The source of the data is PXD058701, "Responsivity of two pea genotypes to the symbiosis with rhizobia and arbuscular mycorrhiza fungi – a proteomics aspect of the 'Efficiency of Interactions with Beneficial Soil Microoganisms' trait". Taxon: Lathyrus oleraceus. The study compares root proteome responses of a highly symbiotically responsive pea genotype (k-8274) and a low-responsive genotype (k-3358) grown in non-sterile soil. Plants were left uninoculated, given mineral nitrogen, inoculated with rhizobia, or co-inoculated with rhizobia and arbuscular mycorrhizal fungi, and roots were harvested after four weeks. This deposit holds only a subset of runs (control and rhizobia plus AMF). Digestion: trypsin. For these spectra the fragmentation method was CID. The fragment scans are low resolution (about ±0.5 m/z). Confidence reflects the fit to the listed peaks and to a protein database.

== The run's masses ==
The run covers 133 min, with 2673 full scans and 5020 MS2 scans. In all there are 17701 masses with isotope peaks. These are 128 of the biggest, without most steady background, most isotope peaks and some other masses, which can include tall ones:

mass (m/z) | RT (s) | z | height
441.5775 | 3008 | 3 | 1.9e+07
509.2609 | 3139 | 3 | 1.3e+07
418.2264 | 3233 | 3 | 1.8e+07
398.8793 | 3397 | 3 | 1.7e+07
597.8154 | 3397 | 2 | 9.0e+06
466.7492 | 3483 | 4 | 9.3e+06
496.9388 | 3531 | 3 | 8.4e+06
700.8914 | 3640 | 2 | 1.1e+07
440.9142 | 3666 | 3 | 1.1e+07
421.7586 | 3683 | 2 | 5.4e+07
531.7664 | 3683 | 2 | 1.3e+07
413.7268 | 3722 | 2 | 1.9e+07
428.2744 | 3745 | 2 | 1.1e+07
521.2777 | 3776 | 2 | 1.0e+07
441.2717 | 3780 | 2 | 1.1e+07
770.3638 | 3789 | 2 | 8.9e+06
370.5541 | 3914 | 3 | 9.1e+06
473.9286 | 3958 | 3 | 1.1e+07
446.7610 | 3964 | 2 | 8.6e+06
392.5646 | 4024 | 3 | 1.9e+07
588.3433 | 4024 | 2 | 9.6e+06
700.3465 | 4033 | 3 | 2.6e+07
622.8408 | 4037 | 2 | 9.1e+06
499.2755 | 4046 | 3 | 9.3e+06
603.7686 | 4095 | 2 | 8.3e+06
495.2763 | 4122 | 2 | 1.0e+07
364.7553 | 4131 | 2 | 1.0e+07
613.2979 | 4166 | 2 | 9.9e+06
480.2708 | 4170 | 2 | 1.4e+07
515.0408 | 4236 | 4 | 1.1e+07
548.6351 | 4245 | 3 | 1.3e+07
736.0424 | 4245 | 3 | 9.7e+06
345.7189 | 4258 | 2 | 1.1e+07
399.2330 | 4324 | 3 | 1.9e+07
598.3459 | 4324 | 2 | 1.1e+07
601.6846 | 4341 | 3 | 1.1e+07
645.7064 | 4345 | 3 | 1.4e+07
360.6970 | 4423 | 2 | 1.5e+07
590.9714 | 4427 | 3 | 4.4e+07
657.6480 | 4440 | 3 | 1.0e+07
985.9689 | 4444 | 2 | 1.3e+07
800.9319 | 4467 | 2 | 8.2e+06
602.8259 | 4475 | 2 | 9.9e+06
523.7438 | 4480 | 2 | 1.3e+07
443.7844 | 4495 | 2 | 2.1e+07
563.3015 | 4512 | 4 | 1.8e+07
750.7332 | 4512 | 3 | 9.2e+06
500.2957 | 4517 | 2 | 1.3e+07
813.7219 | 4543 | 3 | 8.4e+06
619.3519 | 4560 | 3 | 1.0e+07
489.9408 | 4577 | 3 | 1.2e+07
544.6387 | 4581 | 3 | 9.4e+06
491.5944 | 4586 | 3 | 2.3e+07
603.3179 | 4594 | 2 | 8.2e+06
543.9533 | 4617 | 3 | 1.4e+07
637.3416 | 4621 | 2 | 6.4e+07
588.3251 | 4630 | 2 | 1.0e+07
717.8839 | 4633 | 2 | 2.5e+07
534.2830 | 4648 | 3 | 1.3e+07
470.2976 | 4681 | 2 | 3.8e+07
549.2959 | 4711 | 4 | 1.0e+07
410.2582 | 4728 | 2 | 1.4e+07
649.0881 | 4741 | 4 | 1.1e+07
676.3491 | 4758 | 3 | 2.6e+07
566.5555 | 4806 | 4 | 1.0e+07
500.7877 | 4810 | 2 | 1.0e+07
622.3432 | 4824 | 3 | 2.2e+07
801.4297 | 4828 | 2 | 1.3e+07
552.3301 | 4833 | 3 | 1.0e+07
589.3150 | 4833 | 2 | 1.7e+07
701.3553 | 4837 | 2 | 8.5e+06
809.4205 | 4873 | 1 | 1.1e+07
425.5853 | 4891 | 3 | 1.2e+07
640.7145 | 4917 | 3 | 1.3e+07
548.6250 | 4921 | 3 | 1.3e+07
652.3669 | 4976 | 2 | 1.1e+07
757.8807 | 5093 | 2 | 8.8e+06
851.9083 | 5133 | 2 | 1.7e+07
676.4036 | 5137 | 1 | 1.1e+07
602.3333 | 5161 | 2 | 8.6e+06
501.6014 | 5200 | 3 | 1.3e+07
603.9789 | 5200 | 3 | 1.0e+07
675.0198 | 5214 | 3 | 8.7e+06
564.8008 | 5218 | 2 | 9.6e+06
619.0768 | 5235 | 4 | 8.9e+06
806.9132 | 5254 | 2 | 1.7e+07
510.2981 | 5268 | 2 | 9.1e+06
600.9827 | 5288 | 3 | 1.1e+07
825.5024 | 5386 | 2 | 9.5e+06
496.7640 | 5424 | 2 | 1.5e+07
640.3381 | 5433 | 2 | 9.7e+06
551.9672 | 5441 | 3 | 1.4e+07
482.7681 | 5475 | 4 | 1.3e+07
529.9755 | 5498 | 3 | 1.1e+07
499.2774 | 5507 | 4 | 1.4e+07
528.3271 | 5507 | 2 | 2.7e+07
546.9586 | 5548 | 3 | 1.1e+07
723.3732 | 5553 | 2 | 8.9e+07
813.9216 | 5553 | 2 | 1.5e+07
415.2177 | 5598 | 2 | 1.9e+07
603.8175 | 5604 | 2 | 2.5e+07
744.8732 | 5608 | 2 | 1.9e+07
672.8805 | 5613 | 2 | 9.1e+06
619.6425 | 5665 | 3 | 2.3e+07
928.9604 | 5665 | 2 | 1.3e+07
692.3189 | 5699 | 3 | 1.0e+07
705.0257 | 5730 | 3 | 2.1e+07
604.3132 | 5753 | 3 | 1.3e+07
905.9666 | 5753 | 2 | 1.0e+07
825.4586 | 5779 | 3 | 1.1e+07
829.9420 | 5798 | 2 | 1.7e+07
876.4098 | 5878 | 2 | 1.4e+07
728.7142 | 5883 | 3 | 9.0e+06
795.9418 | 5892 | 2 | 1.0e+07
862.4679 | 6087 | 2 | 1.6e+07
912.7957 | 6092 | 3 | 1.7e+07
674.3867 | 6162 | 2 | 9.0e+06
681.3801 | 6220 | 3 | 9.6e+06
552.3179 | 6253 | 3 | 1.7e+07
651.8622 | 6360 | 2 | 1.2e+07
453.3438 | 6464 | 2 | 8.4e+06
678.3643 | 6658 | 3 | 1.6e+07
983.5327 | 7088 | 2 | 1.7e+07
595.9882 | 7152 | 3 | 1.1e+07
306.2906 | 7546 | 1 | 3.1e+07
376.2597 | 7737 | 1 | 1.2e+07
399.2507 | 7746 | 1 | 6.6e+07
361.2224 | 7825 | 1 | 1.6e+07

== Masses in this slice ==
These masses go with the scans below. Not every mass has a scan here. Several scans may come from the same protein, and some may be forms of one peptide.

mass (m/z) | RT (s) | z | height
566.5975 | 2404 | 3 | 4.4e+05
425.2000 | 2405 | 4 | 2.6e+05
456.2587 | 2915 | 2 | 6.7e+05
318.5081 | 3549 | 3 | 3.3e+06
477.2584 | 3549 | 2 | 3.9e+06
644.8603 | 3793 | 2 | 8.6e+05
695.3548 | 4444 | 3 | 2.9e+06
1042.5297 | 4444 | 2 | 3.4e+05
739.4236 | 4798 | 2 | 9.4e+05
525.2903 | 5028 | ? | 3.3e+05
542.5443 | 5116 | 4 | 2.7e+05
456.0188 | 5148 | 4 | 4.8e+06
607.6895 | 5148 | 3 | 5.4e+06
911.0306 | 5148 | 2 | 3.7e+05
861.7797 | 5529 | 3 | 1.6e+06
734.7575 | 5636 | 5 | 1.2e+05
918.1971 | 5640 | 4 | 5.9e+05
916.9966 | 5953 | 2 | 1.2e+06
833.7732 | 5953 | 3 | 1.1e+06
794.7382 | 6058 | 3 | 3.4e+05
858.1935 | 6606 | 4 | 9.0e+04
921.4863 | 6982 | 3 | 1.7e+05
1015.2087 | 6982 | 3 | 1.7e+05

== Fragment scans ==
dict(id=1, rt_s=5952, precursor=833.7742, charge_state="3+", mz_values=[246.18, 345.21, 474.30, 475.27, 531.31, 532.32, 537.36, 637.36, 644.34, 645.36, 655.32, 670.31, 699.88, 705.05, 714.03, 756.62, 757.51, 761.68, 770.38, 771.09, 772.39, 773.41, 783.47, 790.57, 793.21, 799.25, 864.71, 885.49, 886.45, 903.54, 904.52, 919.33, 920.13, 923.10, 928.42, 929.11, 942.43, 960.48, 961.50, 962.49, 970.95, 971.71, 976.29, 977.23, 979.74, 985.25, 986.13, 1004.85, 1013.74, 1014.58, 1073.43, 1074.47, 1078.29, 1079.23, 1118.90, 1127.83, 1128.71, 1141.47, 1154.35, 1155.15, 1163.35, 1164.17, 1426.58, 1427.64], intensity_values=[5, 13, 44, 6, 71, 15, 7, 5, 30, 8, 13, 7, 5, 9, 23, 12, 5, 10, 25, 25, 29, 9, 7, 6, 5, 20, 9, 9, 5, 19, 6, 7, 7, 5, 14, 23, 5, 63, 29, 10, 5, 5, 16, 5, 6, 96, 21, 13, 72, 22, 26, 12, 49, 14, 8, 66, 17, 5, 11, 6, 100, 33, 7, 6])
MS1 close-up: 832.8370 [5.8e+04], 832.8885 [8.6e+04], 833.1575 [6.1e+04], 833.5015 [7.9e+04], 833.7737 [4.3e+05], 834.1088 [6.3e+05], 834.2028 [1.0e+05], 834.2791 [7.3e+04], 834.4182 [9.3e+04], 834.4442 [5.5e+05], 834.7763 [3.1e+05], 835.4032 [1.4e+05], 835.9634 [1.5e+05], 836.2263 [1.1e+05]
Fragment assignments: 1163.35: b(23)++, 985.25: b(19)++, 1013.74: b(20)++, 531.31: y(5)+, 1127.83: b(22)++, 960.48: y(9)+, 1078.29: b(21)++, 474.30: y(4)+, 644.34: y(6)+, 772.39: y(7)+, 961.50: y(9)+ isotope, 1073.43: y(10)+, 770.38: b(15)++, 714.03: b(14)++, 799.25: b(16)++, 903.54: y(8)+, 532.32: y(5)+ isotope, 928.42: b(18)++, 345.21: y(3)+, 655.32: b(7)+, 1074.47: y(10)+ isotope, 1154.35: b(23)-H2O++, 761.68: b(15)-H2O++, 773.41: y(7)+ isotope, 885.49: y(8)-H2O+, 864.71: b(17)++, 705.05: b(14)-H2O++, 645.36: y(6)+ isotope, 537.36: y(10)++, 1426.58: b(14)+, 783.47: b(8)+, 904.52: y(8)+ isotope, 475.27: y(4)+ isotope, 979.74: y(18)++, 1427.64: b(14)+ isotope, 1141.47: b(11)+, 923.10: y(17)++, 246.18: y(2)+, 637.36: b(7)-H2O+, 942.43: y(9)-H2O+
Ranked matches:
#1 IGQGSVIKGWDEGVLGMQLGEVAR	0.99
Source protein: peptidylprolyl isomerase (KIW84_015691, A0A9D5BRB5)

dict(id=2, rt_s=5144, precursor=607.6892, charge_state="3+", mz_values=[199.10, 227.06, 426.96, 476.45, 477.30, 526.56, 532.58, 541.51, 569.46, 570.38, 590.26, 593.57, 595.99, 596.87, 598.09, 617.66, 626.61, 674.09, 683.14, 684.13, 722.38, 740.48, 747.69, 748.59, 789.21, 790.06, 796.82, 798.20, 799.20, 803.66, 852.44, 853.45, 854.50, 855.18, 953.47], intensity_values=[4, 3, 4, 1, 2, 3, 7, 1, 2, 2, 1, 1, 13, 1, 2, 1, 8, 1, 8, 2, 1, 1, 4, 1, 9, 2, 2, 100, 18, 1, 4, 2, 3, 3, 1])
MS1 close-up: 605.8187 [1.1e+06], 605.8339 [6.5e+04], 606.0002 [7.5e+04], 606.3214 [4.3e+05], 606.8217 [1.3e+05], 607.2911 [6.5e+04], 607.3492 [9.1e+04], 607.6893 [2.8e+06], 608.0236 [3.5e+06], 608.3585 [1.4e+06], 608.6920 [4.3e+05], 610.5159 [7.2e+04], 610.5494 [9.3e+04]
Fragment assignments: 798.20: y(14)++, 789.21: y(14)-H2O++ or y(14)-NH3++, 626.61: y(11)++, 683.14: y(12)++, 747.69: y(13)++, 199.10: a(2)+, 852.44: y(7)+, 426.96: y(7)++, 854.50: y(15)++, 227.06: b(2)+, 598.09: y(10)++, 570.38: b(5)+, 853.45: y(7)+ isotope, 953.47: y(8)+
Ranked matches:
#1 LITELGIKTPADKFFK	0.85
#2 IITELGIKTPADKFFK	0.15
Leucine and isoleucine cannot be told apart here.
Source protein: a variant or close relative of Bet v I/Major latex protein domain-containing protein (KIW84_044650, A0A9D4XIB7)

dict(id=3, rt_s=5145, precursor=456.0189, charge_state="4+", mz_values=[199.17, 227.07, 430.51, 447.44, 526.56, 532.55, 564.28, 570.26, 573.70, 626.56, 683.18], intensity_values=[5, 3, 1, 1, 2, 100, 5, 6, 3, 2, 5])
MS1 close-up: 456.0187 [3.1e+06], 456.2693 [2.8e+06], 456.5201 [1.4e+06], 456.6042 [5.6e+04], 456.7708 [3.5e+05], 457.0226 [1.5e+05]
Same neutral mass as scan 2, at another charge and at about the same time. Shared peaks include that scan's b(2)+, b(5)+ and y(12)++.
Fragment assignments: 532.55: y(14)+++, 570.26: b(5)+, 199.17: a(2)+, 683.18: y(12)++, 227.07: b(2)+
Ranked matches:
#1 LITELGIKTPADKFFK	0.75
#2 IITELGIKTPADKFFK	0.15
Leucine and isoleucine cannot be told apart here.
Source protein: a variant or close relative of Bet v I/Major latex protein domain-containing protein (KIW84_044650, A0A9D4XIB7)

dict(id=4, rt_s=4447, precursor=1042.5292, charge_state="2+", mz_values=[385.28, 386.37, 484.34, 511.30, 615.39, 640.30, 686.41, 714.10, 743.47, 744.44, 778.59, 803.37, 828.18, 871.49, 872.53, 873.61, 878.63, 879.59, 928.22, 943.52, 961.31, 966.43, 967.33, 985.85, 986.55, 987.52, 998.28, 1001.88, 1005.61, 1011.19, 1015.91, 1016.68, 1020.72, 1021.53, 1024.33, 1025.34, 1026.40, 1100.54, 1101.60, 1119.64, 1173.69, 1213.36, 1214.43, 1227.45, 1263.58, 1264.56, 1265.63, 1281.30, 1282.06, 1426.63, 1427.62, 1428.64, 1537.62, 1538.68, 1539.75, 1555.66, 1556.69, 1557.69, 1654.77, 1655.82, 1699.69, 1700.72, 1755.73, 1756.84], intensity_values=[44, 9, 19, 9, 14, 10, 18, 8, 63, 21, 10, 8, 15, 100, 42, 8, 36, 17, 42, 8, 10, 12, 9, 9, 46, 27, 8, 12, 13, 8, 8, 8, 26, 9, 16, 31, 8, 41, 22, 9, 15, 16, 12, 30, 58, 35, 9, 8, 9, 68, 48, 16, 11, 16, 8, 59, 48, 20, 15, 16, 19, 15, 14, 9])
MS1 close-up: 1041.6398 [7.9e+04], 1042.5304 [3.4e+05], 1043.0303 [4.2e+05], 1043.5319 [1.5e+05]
Fragment assignments: 871.49: y(8)+, 1426.63: y(12)+, 743.47: y(7)+, 1555.66: y(13)+, 1263.58: y(11)+, 1556.69: y(13)+ isotope, 1427.62: y(12)+ isotope, 986.55: y(9)+, 385.28: y(3)+, 872.53: y(8)+ isotope, 928.22: y(16)++, 1100.54: y(10)+, 878.63: y(15)++, 1264.56: y(11)+ isotope, 987.52: y(9)+ isotope, 1101.60: y(10)+ isotope, 744.44: y(7)+ isotope, 1699.69: b(15)+, 484.34: y(4)+, 686.41: y(6)+, 1538.68: y(13)-NH3+, 1655.82: y(14)+ isotope, 828.18: y(14)++, 1654.77: y(14)+, 1700.72: b(15)+ isotope, 1755.73: y(15)+, 615.39: y(5)+, 966.43: b(8)-H2O+, 640.30: b(6)-H2O+, 778.59: y(13)++, 511.30: b(5)-H2O+, 1756.84: y(15)+ isotope, 386.37: y(3)+ isotope, 714.10: y(12)++, 1539.75: y(13)-NH3+ isotope, 803.37: b(7)-H2O+
Ranked matches:
#1 TQVTVEYYNDKGAMVPIR	0.99
Source protein: S-adenosylmethionine synthase 1 (SAMS1, P49612) (or a close relative)

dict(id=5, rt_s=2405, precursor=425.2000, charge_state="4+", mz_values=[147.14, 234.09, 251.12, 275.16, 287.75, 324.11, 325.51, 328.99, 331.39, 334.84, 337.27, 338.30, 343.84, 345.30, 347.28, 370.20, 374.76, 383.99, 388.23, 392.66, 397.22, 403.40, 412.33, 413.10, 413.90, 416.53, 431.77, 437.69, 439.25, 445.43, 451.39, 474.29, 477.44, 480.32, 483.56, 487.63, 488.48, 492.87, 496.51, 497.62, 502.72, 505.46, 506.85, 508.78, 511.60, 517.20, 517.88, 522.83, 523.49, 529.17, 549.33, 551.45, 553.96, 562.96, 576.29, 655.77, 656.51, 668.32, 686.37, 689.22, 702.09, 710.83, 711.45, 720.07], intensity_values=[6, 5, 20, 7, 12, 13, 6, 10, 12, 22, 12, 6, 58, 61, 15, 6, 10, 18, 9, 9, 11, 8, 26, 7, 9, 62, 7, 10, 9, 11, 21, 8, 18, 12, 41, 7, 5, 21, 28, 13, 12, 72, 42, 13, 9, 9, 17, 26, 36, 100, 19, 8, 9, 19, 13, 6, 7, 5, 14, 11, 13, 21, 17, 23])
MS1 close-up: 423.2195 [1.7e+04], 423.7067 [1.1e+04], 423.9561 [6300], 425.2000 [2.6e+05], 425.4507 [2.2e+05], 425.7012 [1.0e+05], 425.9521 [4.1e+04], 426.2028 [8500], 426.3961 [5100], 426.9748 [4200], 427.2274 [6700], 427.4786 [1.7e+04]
Fragment assignments: 529.17: y(13)+++, 505.46: y(8)++, 345.30: b(6)++, 343.84: y(6)++, 506.85: b(8)++, 483.56: y(12)+++, 412.33: y(7)++, 720.07: b(12)++, 251.12: b(2)+, 549.33: y(5)+, 562.96: y(9)++, 347.28: y(3)+, 686.37: y(6)+, 287.75: b(5)++, 689.22: b(6)+, 388.23: b(3)+, 370.20: b(3)-H2O+, 655.77: y(11)++, 147.14: y(1)+, 668.32: y(6)-H2O+
Ranked matches:
#1 IHHGEDWHHSDSIK	0.99
Source protein: a variant or close relative of Bet v I/Major latex protein domain-containing protein (KIW84_044650, A0A9D4XIB7)

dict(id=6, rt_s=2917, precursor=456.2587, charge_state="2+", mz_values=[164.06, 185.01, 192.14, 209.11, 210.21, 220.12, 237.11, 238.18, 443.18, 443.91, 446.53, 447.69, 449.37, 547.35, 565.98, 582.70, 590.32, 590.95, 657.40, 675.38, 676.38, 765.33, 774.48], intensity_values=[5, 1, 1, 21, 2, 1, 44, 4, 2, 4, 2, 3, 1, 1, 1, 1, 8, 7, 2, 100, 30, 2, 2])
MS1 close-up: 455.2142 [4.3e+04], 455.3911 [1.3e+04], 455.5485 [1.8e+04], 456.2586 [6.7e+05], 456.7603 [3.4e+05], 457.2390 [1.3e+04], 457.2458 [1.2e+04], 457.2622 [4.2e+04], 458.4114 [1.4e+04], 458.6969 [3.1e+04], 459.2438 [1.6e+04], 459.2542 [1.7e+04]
Fragment assignments: 675.38: y(6)+, 237.11: b(2)+, 676.38: y(6)+ isotope, 209.11: a(2)+, 774.48: y(7)+, 657.40: y(6)-H2O+
Ranked matches:
#1 HVPGFVQK	0.90
Source protein: Glutaredoxin-dependent peroxiredoxin (KIW84_031438, A0A9D5AXF8)

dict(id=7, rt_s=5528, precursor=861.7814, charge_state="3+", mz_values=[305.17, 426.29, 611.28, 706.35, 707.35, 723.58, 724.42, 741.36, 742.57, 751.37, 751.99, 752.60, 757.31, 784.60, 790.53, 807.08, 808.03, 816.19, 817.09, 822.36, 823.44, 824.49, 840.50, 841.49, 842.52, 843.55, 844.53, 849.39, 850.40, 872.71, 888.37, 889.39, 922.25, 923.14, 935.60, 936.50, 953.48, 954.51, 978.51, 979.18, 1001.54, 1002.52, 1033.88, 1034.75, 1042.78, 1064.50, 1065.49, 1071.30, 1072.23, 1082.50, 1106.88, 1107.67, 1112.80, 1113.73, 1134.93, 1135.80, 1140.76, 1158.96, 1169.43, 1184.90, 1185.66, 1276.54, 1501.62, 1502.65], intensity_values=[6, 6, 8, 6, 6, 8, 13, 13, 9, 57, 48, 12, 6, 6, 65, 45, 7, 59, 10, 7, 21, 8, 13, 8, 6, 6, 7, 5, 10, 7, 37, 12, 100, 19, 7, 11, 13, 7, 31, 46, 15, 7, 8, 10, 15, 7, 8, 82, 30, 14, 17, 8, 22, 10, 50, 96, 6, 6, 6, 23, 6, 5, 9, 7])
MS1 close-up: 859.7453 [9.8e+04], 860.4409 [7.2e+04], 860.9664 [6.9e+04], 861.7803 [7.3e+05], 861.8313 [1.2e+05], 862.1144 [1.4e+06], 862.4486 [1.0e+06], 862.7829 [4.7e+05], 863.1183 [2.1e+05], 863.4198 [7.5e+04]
Fragment assignments: 922.25: y(17)++, 1071.30: y(20)++, 790.53: y(23)+++, 816.19: y(15)++, 751.37: y(14)++, 1134.93: y(22)++, 807.08: y(15)-H2O++, 888.37: y(8)+, 978.51: y(18)++, 1184.90: y(23)++, 823.44: b(9)-NH3+, 1106.88: y(21)++, 1001.54: y(9)+, 1042.78: y(19)++, 1082.50: b(11)+ or b(21)++, 840.50: b(9)+, 953.48: b(10)+, 741.36: b(8)+, 889.39: y(8)+ isotope, 936.50: b(10)-NH3+, 1501.62: y(14)+, 611.28: b(7)-NH3+, 841.49: b(9)+ isotope, 1065.49: b(11)-NH3+, 824.49: b(9)-NH3+ isotope, 1002.52: y(9)+ isotope, 822.36: b(9)-H2O+, 1502.65: y(14)+ isotope, 935.60: b(10)-H2O+, 1064.50: b(11)-H2O+, 954.51: b(10)+ isotope, 305.17: y(3)+, 1276.54: y(12)+
Ranked matches:
#1 TNVGAGQLVLEPQGFALPHYADSAK	0.99
Source protein: Cupin type-1 domain-containing protein (KIW84_071598, A0A9D4ZW94)

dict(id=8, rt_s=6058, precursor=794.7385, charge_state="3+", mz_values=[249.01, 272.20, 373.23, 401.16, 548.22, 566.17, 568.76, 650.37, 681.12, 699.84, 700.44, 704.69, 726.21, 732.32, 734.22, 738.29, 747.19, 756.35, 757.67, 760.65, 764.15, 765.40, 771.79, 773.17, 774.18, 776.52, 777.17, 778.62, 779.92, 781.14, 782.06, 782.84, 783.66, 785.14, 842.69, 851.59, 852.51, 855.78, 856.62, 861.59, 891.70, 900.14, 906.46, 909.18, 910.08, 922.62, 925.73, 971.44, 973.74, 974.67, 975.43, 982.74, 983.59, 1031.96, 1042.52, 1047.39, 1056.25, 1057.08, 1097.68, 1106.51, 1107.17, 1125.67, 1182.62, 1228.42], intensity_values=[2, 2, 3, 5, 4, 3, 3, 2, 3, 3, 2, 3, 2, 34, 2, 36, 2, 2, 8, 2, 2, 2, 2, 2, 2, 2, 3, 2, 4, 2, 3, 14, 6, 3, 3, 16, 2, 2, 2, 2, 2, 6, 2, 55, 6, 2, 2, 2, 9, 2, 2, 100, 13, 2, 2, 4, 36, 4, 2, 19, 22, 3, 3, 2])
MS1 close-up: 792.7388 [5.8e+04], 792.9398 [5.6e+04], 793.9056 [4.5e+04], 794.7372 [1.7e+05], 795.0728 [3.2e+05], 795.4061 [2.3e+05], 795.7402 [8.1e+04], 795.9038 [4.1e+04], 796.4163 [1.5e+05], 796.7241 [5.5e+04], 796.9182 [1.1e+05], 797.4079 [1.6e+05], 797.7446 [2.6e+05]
Fragment assignments: 982.74: y(18)++, 909.18: y(17)++, 738.29: y(20)+++, 1056.25: y(19)++, 1106.51: y(20)++, 851.59: y(16)++, 973.74: y(18)-H2O++ or y(18)-NH3++, 401.16: b(4)-H2O+, 548.22: b(5)-H2O+, 681.12: b(6)+, 566.17: b(5)+, 699.84: y(13)++, 568.76: y(11)++, 272.20: b(3)+
Ranked matches:
#1 GITFFDTSDVYAAHVNEVLVGK	0.99
Source protein: Palmitoyltransferase akr1 (KIW84_030339, A0A9D4XPC9)

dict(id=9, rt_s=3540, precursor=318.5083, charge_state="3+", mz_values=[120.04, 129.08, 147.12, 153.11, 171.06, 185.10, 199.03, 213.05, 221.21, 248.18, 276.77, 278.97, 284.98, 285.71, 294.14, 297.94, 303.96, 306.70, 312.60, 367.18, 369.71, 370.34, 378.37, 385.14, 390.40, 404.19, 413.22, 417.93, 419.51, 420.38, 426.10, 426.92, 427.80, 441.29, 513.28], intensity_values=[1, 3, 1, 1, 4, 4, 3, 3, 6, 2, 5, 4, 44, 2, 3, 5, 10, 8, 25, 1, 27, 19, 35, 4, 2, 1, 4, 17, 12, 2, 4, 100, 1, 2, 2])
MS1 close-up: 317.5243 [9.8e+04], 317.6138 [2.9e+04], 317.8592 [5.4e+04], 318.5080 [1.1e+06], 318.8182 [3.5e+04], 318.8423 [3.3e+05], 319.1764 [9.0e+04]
Fragment assignments: 426.92: y(7)++, 284.98: y(7)+++ or y(4)++, 378.37: y(6)++, 312.60: parent-H2O+++, 417.93: y(7)-H2O++, 221.21: y(3)++, 385.14: b(4)+, 171.06: a(2)+, 199.03: b(2)+, 129.08: y(1)-H2O+, 294.14: y(2)+, 441.29: y(3)+
Ranked matches:
#1 TPADKFFK	0.99
Source protein: a variant or close relative of Bet v I/Major latex protein domain-containing protein (KIW84_044650, A0A9D4XIB7)

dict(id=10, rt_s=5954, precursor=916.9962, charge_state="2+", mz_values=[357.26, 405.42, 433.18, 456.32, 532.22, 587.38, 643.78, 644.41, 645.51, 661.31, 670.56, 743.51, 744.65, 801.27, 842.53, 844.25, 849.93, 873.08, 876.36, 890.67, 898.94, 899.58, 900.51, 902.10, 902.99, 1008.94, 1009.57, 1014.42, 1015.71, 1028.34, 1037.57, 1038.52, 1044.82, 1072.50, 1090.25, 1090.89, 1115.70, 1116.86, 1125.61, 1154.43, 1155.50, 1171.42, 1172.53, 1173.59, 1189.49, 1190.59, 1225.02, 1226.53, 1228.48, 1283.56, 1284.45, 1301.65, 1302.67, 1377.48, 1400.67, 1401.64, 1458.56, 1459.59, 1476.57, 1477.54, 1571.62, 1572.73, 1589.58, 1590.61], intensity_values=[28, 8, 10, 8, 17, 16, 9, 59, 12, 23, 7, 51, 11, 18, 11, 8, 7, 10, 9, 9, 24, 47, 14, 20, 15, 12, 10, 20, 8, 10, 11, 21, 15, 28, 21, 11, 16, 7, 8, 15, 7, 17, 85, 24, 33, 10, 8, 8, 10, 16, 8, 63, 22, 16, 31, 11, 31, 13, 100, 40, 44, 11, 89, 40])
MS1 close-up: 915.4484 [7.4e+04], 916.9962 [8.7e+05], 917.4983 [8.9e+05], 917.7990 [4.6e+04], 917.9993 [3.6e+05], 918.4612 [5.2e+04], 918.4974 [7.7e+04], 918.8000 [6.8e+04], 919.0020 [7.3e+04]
Fragment assignments: 1476.57: b(15)+, 1589.58: b(16)+, 1172.53: y(12)+, 1301.65: y(13)+, 644.41: y(6)+, 743.51: y(7)+, 899.58: y(9)+, 1571.62: b(16)-H2O+, 1590.61: b(16)+ isotope, 1477.54: b(15)+ isotope, 1189.49: b(12)+, 1458.56: b(15)-H2O+, 1400.67: y(14)+, 357.26: y(3)+, 1072.50: b(11)-H2O+, 1173.59: y(12)+ isotope, 661.31: b(6)+, 1302.67: y(13)+ isotope, 1014.42: y(10)+, 801.27: b(8)-H2O+, 532.22: b(5)+, 1171.42: b(12)-H2O+, 1115.70: y(11)+, 1283.56: y(13)-H2O+, 1377.48: b(14)+, 587.38: y(5)+, 900.51: y(9)+ isotope, 1459.59: b(15)-H2O+ isotope, 645.51: y(6)+ isotope, 744.65: y(7)+ isotope, 1572.73: b(16)-H2O+ isotope, 842.53: y(8)+, 1401.64: y(14)+ isotope, 1190.59: b(12)+ isotope, 433.18: b(4)+, 1228.48: b(13)-H2O+, 456.32: y(4)+, 1284.45: y(13)-H2O+ isotope, 1116.86: y(11)+ isotope
Ranked matches:
#1 IGYVVEGTDGVVGMVLPK	0.99
Source protein: Cupin type-1 domain-containing protein (KIW84_071598, A0A9D4ZW94)

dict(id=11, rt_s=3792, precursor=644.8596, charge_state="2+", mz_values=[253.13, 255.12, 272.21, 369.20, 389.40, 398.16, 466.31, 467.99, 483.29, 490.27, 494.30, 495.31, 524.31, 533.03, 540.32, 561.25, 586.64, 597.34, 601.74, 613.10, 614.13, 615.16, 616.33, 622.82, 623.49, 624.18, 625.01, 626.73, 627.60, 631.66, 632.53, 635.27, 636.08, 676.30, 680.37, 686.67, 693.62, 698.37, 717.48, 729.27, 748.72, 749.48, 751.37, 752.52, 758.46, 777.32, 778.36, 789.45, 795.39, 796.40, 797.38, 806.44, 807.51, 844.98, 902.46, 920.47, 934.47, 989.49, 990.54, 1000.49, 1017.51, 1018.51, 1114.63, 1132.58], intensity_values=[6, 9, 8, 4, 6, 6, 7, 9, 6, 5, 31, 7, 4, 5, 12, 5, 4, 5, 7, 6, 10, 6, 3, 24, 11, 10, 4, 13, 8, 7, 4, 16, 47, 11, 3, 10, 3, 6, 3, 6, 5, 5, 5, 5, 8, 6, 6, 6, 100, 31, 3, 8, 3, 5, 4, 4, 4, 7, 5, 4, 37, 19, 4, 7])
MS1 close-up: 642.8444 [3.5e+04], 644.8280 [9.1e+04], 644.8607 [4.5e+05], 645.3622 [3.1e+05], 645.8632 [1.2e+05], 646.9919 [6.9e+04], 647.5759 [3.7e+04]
Fragment assignments: 795.39: y(8)+, 636.08: parent-H2O++, 1017.51: b(10)+, 796.40: y(8)+ isotope, 494.30: b(4)+, 1018.51: b(10)+ isotope, 540.32: y(5)+, 255.12: y(2)-NH3+, 272.21: y(2)+, 806.44: b(8)+, 989.49: a(10)+, 495.31: b(4)+ isotope, 789.45: b(8)-NH3+, 777.32: y(8)-H2O+, 698.37: y(7)+, 483.29: y(4)+, 398.16: y(8)++, 749.48: b(7)+, 369.20: y(3)-NH3+, 934.47: y(9)-NH3+, 1114.63: b(11)+, 1000.49: b(10)-NH3+, 680.37: y(7)-H2O+, 807.51: b(8)+ isotope
Ranked matches:
#1 (-17.03)-QIIRPGTGPNPR	0.99
Source protein: peptidylprolyl isomerase (KIW84_015691, A0A9D5BRB5)

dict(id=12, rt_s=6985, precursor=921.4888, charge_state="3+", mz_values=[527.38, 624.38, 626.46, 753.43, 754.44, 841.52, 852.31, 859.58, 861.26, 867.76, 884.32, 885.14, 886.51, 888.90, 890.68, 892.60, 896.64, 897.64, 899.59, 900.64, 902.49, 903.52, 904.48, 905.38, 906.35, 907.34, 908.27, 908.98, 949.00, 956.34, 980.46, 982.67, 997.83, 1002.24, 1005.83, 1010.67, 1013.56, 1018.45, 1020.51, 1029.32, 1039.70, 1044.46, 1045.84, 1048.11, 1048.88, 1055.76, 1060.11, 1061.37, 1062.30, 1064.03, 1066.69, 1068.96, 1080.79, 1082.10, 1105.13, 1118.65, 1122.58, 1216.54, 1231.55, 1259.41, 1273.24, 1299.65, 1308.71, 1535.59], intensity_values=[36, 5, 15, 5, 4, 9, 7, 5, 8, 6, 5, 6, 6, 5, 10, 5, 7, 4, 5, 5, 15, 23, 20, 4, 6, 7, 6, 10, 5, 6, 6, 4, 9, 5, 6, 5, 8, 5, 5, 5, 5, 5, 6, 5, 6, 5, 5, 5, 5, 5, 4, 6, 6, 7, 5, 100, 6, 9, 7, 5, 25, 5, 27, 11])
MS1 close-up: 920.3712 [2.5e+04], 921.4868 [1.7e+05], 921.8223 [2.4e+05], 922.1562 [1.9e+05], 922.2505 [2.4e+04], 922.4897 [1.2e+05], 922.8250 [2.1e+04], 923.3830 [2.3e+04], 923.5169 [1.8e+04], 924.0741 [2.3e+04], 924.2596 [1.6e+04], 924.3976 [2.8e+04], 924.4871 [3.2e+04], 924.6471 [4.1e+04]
Fragment assignments: 1118.65: b(21)++, 527.38: y(5)+, 1308.71: b(25)++, 1273.24: b(24)++, 626.46: y(6)+, 1535.59: b(15)+, 908.98: b(17)-H2O++, 841.52: y(8)+, 1216.54: b(23)++, 861.26: b(16)++, 1005.83: y(19)++, 624.38: b(6)+, 753.43: b(7)+, 1039.70: b(11)+, 982.67: b(10)+
Ranked matches:
#1 TAQPLLEGDGGGYYIWLSSQVPVLAK	0.90
Source protein: Cupin type-1 domain-containing protein (KIW84_071598, A0A9D4ZW94)

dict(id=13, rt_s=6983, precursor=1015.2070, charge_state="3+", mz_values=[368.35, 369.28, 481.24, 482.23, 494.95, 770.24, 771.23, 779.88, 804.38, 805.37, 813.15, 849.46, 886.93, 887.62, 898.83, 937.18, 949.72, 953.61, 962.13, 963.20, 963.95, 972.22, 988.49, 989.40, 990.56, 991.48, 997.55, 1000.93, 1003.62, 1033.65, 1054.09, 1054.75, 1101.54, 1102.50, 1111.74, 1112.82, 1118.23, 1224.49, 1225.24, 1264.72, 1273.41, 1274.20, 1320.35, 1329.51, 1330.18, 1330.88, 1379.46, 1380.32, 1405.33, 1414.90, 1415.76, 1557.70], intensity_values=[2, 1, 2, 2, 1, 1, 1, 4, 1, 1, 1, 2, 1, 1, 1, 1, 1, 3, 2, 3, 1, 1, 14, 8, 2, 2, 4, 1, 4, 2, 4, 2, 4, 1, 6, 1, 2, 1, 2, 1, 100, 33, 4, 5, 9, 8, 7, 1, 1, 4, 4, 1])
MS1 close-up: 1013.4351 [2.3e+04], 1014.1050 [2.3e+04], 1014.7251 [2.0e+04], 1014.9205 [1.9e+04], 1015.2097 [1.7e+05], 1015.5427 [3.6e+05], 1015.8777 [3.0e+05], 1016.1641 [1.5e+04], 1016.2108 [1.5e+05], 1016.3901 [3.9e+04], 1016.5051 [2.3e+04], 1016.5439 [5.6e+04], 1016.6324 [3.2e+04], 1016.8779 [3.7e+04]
Fragment assignments: 1273.41: y(24)++, 988.49: y(10)+, 1330.18: y(25)++, 989.40: y(10)+ isotope, 1379.46: y(26)++, 1111.74: y(21)++, 1054.09: y(20)++, 1414.90: y(27)++, 997.55: y(19)++, 1101.54: y(11)+, 963.20: b(18)-H2O++, 1033.65: b(10)-NH3+, 481.24: b(5)-H2O+, 368.35: b(4)-H2O+, 1102.50: y(11)+ isotope
Ranked matches:
#1 QSAVIPLLDLAQQQHGGWLPVSAMDAVAK	0.90
Source protein: NADH dehydrogenase [ubiquinone] flavoprotein 2, mitochondrial (KIW84_058339, A0A9D5ANX6)

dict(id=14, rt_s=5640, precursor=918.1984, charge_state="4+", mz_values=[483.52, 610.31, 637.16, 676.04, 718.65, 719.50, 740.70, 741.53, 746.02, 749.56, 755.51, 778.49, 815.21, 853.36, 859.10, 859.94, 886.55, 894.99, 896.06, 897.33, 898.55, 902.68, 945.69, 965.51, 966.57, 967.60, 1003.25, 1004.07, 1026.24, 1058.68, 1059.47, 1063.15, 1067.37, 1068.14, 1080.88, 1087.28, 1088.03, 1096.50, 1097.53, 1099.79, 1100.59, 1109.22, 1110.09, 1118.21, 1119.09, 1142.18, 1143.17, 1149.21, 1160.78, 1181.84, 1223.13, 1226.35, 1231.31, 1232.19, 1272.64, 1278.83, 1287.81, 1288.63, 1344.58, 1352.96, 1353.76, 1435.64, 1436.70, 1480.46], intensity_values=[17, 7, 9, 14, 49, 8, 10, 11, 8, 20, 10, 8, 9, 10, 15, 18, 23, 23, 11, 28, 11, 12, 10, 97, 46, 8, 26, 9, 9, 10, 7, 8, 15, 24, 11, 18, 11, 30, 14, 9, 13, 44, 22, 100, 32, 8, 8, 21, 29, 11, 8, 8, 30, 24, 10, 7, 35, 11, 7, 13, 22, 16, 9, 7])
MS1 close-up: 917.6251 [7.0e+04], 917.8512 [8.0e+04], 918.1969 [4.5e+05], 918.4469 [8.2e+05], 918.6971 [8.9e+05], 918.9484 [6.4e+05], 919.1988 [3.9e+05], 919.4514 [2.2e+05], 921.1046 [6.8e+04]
Fragment assignments: 1118.21: b(21)++, 965.51: y(9)+, 718.65: y(13)++, 966.57: y(9)+ isotope, 1287.81: b(24)++, 1231.31: b(23)++, 1096.50: y(10)+, 1160.78: y(21)++, 897.33: b(9)+, 1003.25: b(19)++, 894.99: b(17)++, 749.56: b(14)++, 1087.28: y(20)++, 1435.64: y(13)+, 1067.37: b(20)++, 676.04: b(13)++, 1097.53: y(10)+ isotope, 1352.96: b(25)++, 755.51: y(7)+, 945.69: b(18)++, 637.16: b(6)-NH3+, 1436.70: y(13)+ isotope, 1063.15: y(30)+++, 1226.35: y(22)++, 610.31: b(12)++, 1480.46: b(14)-NH3+
Ranked matches:
#1 KPEEIGAGDQGHMFGYATDETPELMPLSHVLATK	0.99
Source protein: S-adenosylmethionine synthase 1 (SAMS1, P49612)

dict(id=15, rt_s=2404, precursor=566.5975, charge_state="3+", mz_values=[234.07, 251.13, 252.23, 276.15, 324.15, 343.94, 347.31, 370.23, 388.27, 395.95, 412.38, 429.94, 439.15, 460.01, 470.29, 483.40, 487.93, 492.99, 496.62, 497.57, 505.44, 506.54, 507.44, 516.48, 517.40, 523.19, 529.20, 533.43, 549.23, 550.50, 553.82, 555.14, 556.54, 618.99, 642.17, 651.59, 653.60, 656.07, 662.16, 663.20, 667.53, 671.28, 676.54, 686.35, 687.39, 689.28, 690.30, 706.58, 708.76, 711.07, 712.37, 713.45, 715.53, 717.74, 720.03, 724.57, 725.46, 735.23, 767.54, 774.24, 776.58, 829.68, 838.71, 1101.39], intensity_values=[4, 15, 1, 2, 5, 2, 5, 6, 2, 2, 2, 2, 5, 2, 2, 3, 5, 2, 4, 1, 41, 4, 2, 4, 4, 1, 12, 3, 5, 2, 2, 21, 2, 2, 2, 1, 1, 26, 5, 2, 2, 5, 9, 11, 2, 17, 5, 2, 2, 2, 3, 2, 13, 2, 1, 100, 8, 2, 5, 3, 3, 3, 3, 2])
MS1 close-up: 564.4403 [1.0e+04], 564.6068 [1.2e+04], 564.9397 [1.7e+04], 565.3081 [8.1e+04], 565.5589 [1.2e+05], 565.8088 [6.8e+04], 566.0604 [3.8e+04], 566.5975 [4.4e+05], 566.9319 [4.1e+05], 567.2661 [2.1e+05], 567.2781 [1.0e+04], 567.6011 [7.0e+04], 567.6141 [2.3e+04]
Same neutral mass as scan 5, at another charge and at about the same time. Shared peaks include scan 5's b(3)+, b(6)+, y(3)+, y(5)+, y(6)+, y(8)++, y(11)++ and y(13)+++.
Fragment assignments: 724.57: y(12)++, 505.44: y(8)++, 656.07: y(11)++, 689.28: b(6)+, 251.13: b(2)+, 715.53: y(12)-H2O++, 529.20: y(13)+++, 686.35: y(6)+, 676.54: b(11)++, 370.23: b(3)-H2O+, 347.31: y(3)+, 549.23: y(5)+, 671.28: b(6)-H2O+, 690.30: b(6)+ isotope, 776.58: b(13)++, 388.27: b(3)+, 687.39: y(6)+ isotope
Ranked matches:
#1 IHHGEDWHHSDSIK	0.99
Source protein: a variant or close relative of Bet v I/Major latex protein domain-containing protein (KIW84_044650, A0A9D4XIB7)

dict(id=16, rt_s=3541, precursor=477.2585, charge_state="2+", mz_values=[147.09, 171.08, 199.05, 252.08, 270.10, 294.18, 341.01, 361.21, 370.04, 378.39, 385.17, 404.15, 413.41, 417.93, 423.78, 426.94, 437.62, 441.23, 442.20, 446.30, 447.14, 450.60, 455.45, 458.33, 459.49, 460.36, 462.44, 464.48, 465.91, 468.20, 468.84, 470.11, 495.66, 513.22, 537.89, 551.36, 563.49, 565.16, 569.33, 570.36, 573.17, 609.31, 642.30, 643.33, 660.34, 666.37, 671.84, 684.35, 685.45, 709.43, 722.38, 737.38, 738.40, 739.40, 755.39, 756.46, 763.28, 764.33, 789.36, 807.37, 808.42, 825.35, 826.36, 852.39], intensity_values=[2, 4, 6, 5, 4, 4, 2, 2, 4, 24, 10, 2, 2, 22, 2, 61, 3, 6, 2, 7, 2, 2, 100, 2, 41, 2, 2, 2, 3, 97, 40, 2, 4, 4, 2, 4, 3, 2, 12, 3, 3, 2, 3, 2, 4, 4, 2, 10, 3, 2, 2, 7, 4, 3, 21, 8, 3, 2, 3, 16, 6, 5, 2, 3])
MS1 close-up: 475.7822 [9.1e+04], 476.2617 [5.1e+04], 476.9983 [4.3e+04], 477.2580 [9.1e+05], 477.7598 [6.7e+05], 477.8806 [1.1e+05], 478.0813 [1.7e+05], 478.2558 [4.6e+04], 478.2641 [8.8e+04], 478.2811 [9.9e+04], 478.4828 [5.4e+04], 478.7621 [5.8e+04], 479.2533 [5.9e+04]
Same neutral mass as scan 9, at another charge and at about the same time. Recurring here: that scan's b(2)+, b(4)+, y(2)+, y(3)+, y(6)++ and y(7)++.
Fragment assignments: 468.20: parent-H2O++, 426.94: y(7)++, 378.39: y(6)++, 417.93: y(7)-H2O++, 755.39: y(6)+, 807.37: b(7)+, 569.33: y(4)+, 385.17: b(4)+, 684.35: y(5)+, 756.46: y(6)+ isotope, 737.38: y(6)-H2O+, 808.42: b(7)+ isotope, 199.05: b(2)+, 441.23: y(3)+, 252.08: b(3)-H2O+, 666.37: y(5)-H2O+, 270.10: b(3)+, 294.18: y(2)+, 551.36: y(4)-H2O+, 171.08: a(2)+, 660.34: b(6)+, 513.22: b(5)+, 685.45: y(5)+ isotope, 852.39: y(7)+, 642.30: b(6)-H2O+, 570.36: y(4)+ isotope, 789.36: b(7)-H2O+, 147.09: y(1)+, 442.20: y(3)+ isotope
Ranked matches:
#1 TPADKFFK	0.99
Source protein: a variant or close relative of Bet v I/Major latex protein domain-containing protein (KIW84_044650, A0A9D4XIB7)

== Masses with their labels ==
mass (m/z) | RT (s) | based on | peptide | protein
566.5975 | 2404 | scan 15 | IHHGEDWHHSDSIK | a variant or close relative of Bet v I/Major latex protein domain-containing protein (A0A9D4XIB7)
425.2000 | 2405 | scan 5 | IHHGEDWHHSDSIK | a variant or close relative of Bet v I/Major latex protein domain-containing protein (A0A9D4XIB7)
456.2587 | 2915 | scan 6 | HVPGFVQK | Glutaredoxin-dependent peroxiredoxin (A0A9D5AXF8)
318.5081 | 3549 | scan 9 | TPADKFFK | a variant or close relative of Bet v I/Major latex protein domain-containing protein (A0A9D4XIB7)
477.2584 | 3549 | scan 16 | TPADKFFK | a variant or close relative of Bet v I/Major latex protein domain-containing protein (A0A9D4XIB7)
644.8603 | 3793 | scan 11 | (-17.03)-QIIRPGTGPNPR | peptidylprolyl isomerase (A0A9D5BRB5)
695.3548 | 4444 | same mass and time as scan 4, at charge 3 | TQVTVEYYNDKGAMVPIR | SAMS1 (or a close relative)
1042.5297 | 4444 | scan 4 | TQVTVEYYNDKGAMVPIR | SAMS1 (or a close relative)
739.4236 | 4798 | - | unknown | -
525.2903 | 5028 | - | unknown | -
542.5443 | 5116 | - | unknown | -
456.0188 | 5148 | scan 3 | LITELGIKTPADKFFK (I or L uncertain) | a variant or close relative of Bet v I/Major latex protein domain-containing protein (A0A9D4XIB7)
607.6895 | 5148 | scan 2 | LITELGIKTPADKFFK | a variant or close relative of Bet v I/Major latex protein domain-containing protein (A0A9D4XIB7)
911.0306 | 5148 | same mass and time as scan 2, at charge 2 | LITELGIKTPADKFFK | a variant or close relative of Bet v I/Major latex protein domain-containing protein (A0A9D4XIB7)
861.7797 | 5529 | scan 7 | TNVGAGQLVLEPQGFALPHYADSAK | Cupin type-1 domain-containing protein (A0A9D4ZW94)
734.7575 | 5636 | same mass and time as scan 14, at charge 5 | KPEEIGAGDQGHMFGYATDETPELMPLSHVLATK | SAMS1
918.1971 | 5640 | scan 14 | KPEEIGAGDQGHMFGYATDETPELMPLSHVLATK | SAMS1
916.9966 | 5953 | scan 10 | IGYVVEGTDGVVGMVLPK | Cupin type-1 domain-containing protein (A0A9D4ZW94)
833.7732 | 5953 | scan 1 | IGQGSVIKGWDEGVLGMQLGEVAR | peptidylprolyl isomerase (A0A9D5BRB5)
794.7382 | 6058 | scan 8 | GITFFDTSDVYAAHVNEVLVGK | Palmitoyltransferase akr1 (A0A9D4XPC9)
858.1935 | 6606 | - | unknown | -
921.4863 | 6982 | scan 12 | TAQPLLEGDGGGYYIWLSSQVPVLAK | Cupin type-1 domain-containing protein (A0A9D4ZW94)
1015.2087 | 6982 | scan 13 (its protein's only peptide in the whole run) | QSAVIPLLDLAQQQHGGWLPVSAMDAVAK | NADH dehydrogenase [ubiquinone] flavoprotein 2, mitochondrial (A0A9D5ANX6) (rests on one peptide)

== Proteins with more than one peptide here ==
- Scans 1 and 11: 2 peptides of peptidylprolyl isomerase (KIW84_015691, A0A9D5BRB5). These scans cover residues 6-17 and 54-77 of its 112 residues.
- Scans 2, 3, 5, 9, 15 and 16: 3 peptides of Bet v I/Major latex protein domain-containing protein (KIW84_044650, A0A9D4XIB7) or of its close relatives.
- Scans 4 and 14: 2 peptides of S-adenosylmethionine synthase 1 (SAMS1, P49612). These scans cover residues 89-122 and 145-162 of its 366 residues. 1 of the peptides could also come from a close relative.
- Scans 7, 10 and 12: 3 peptides of Cupin type-1 domain-containing protein (KIW84_071598, A0A9D4ZW94). These scans cover residues 9-77 of its 358 residues.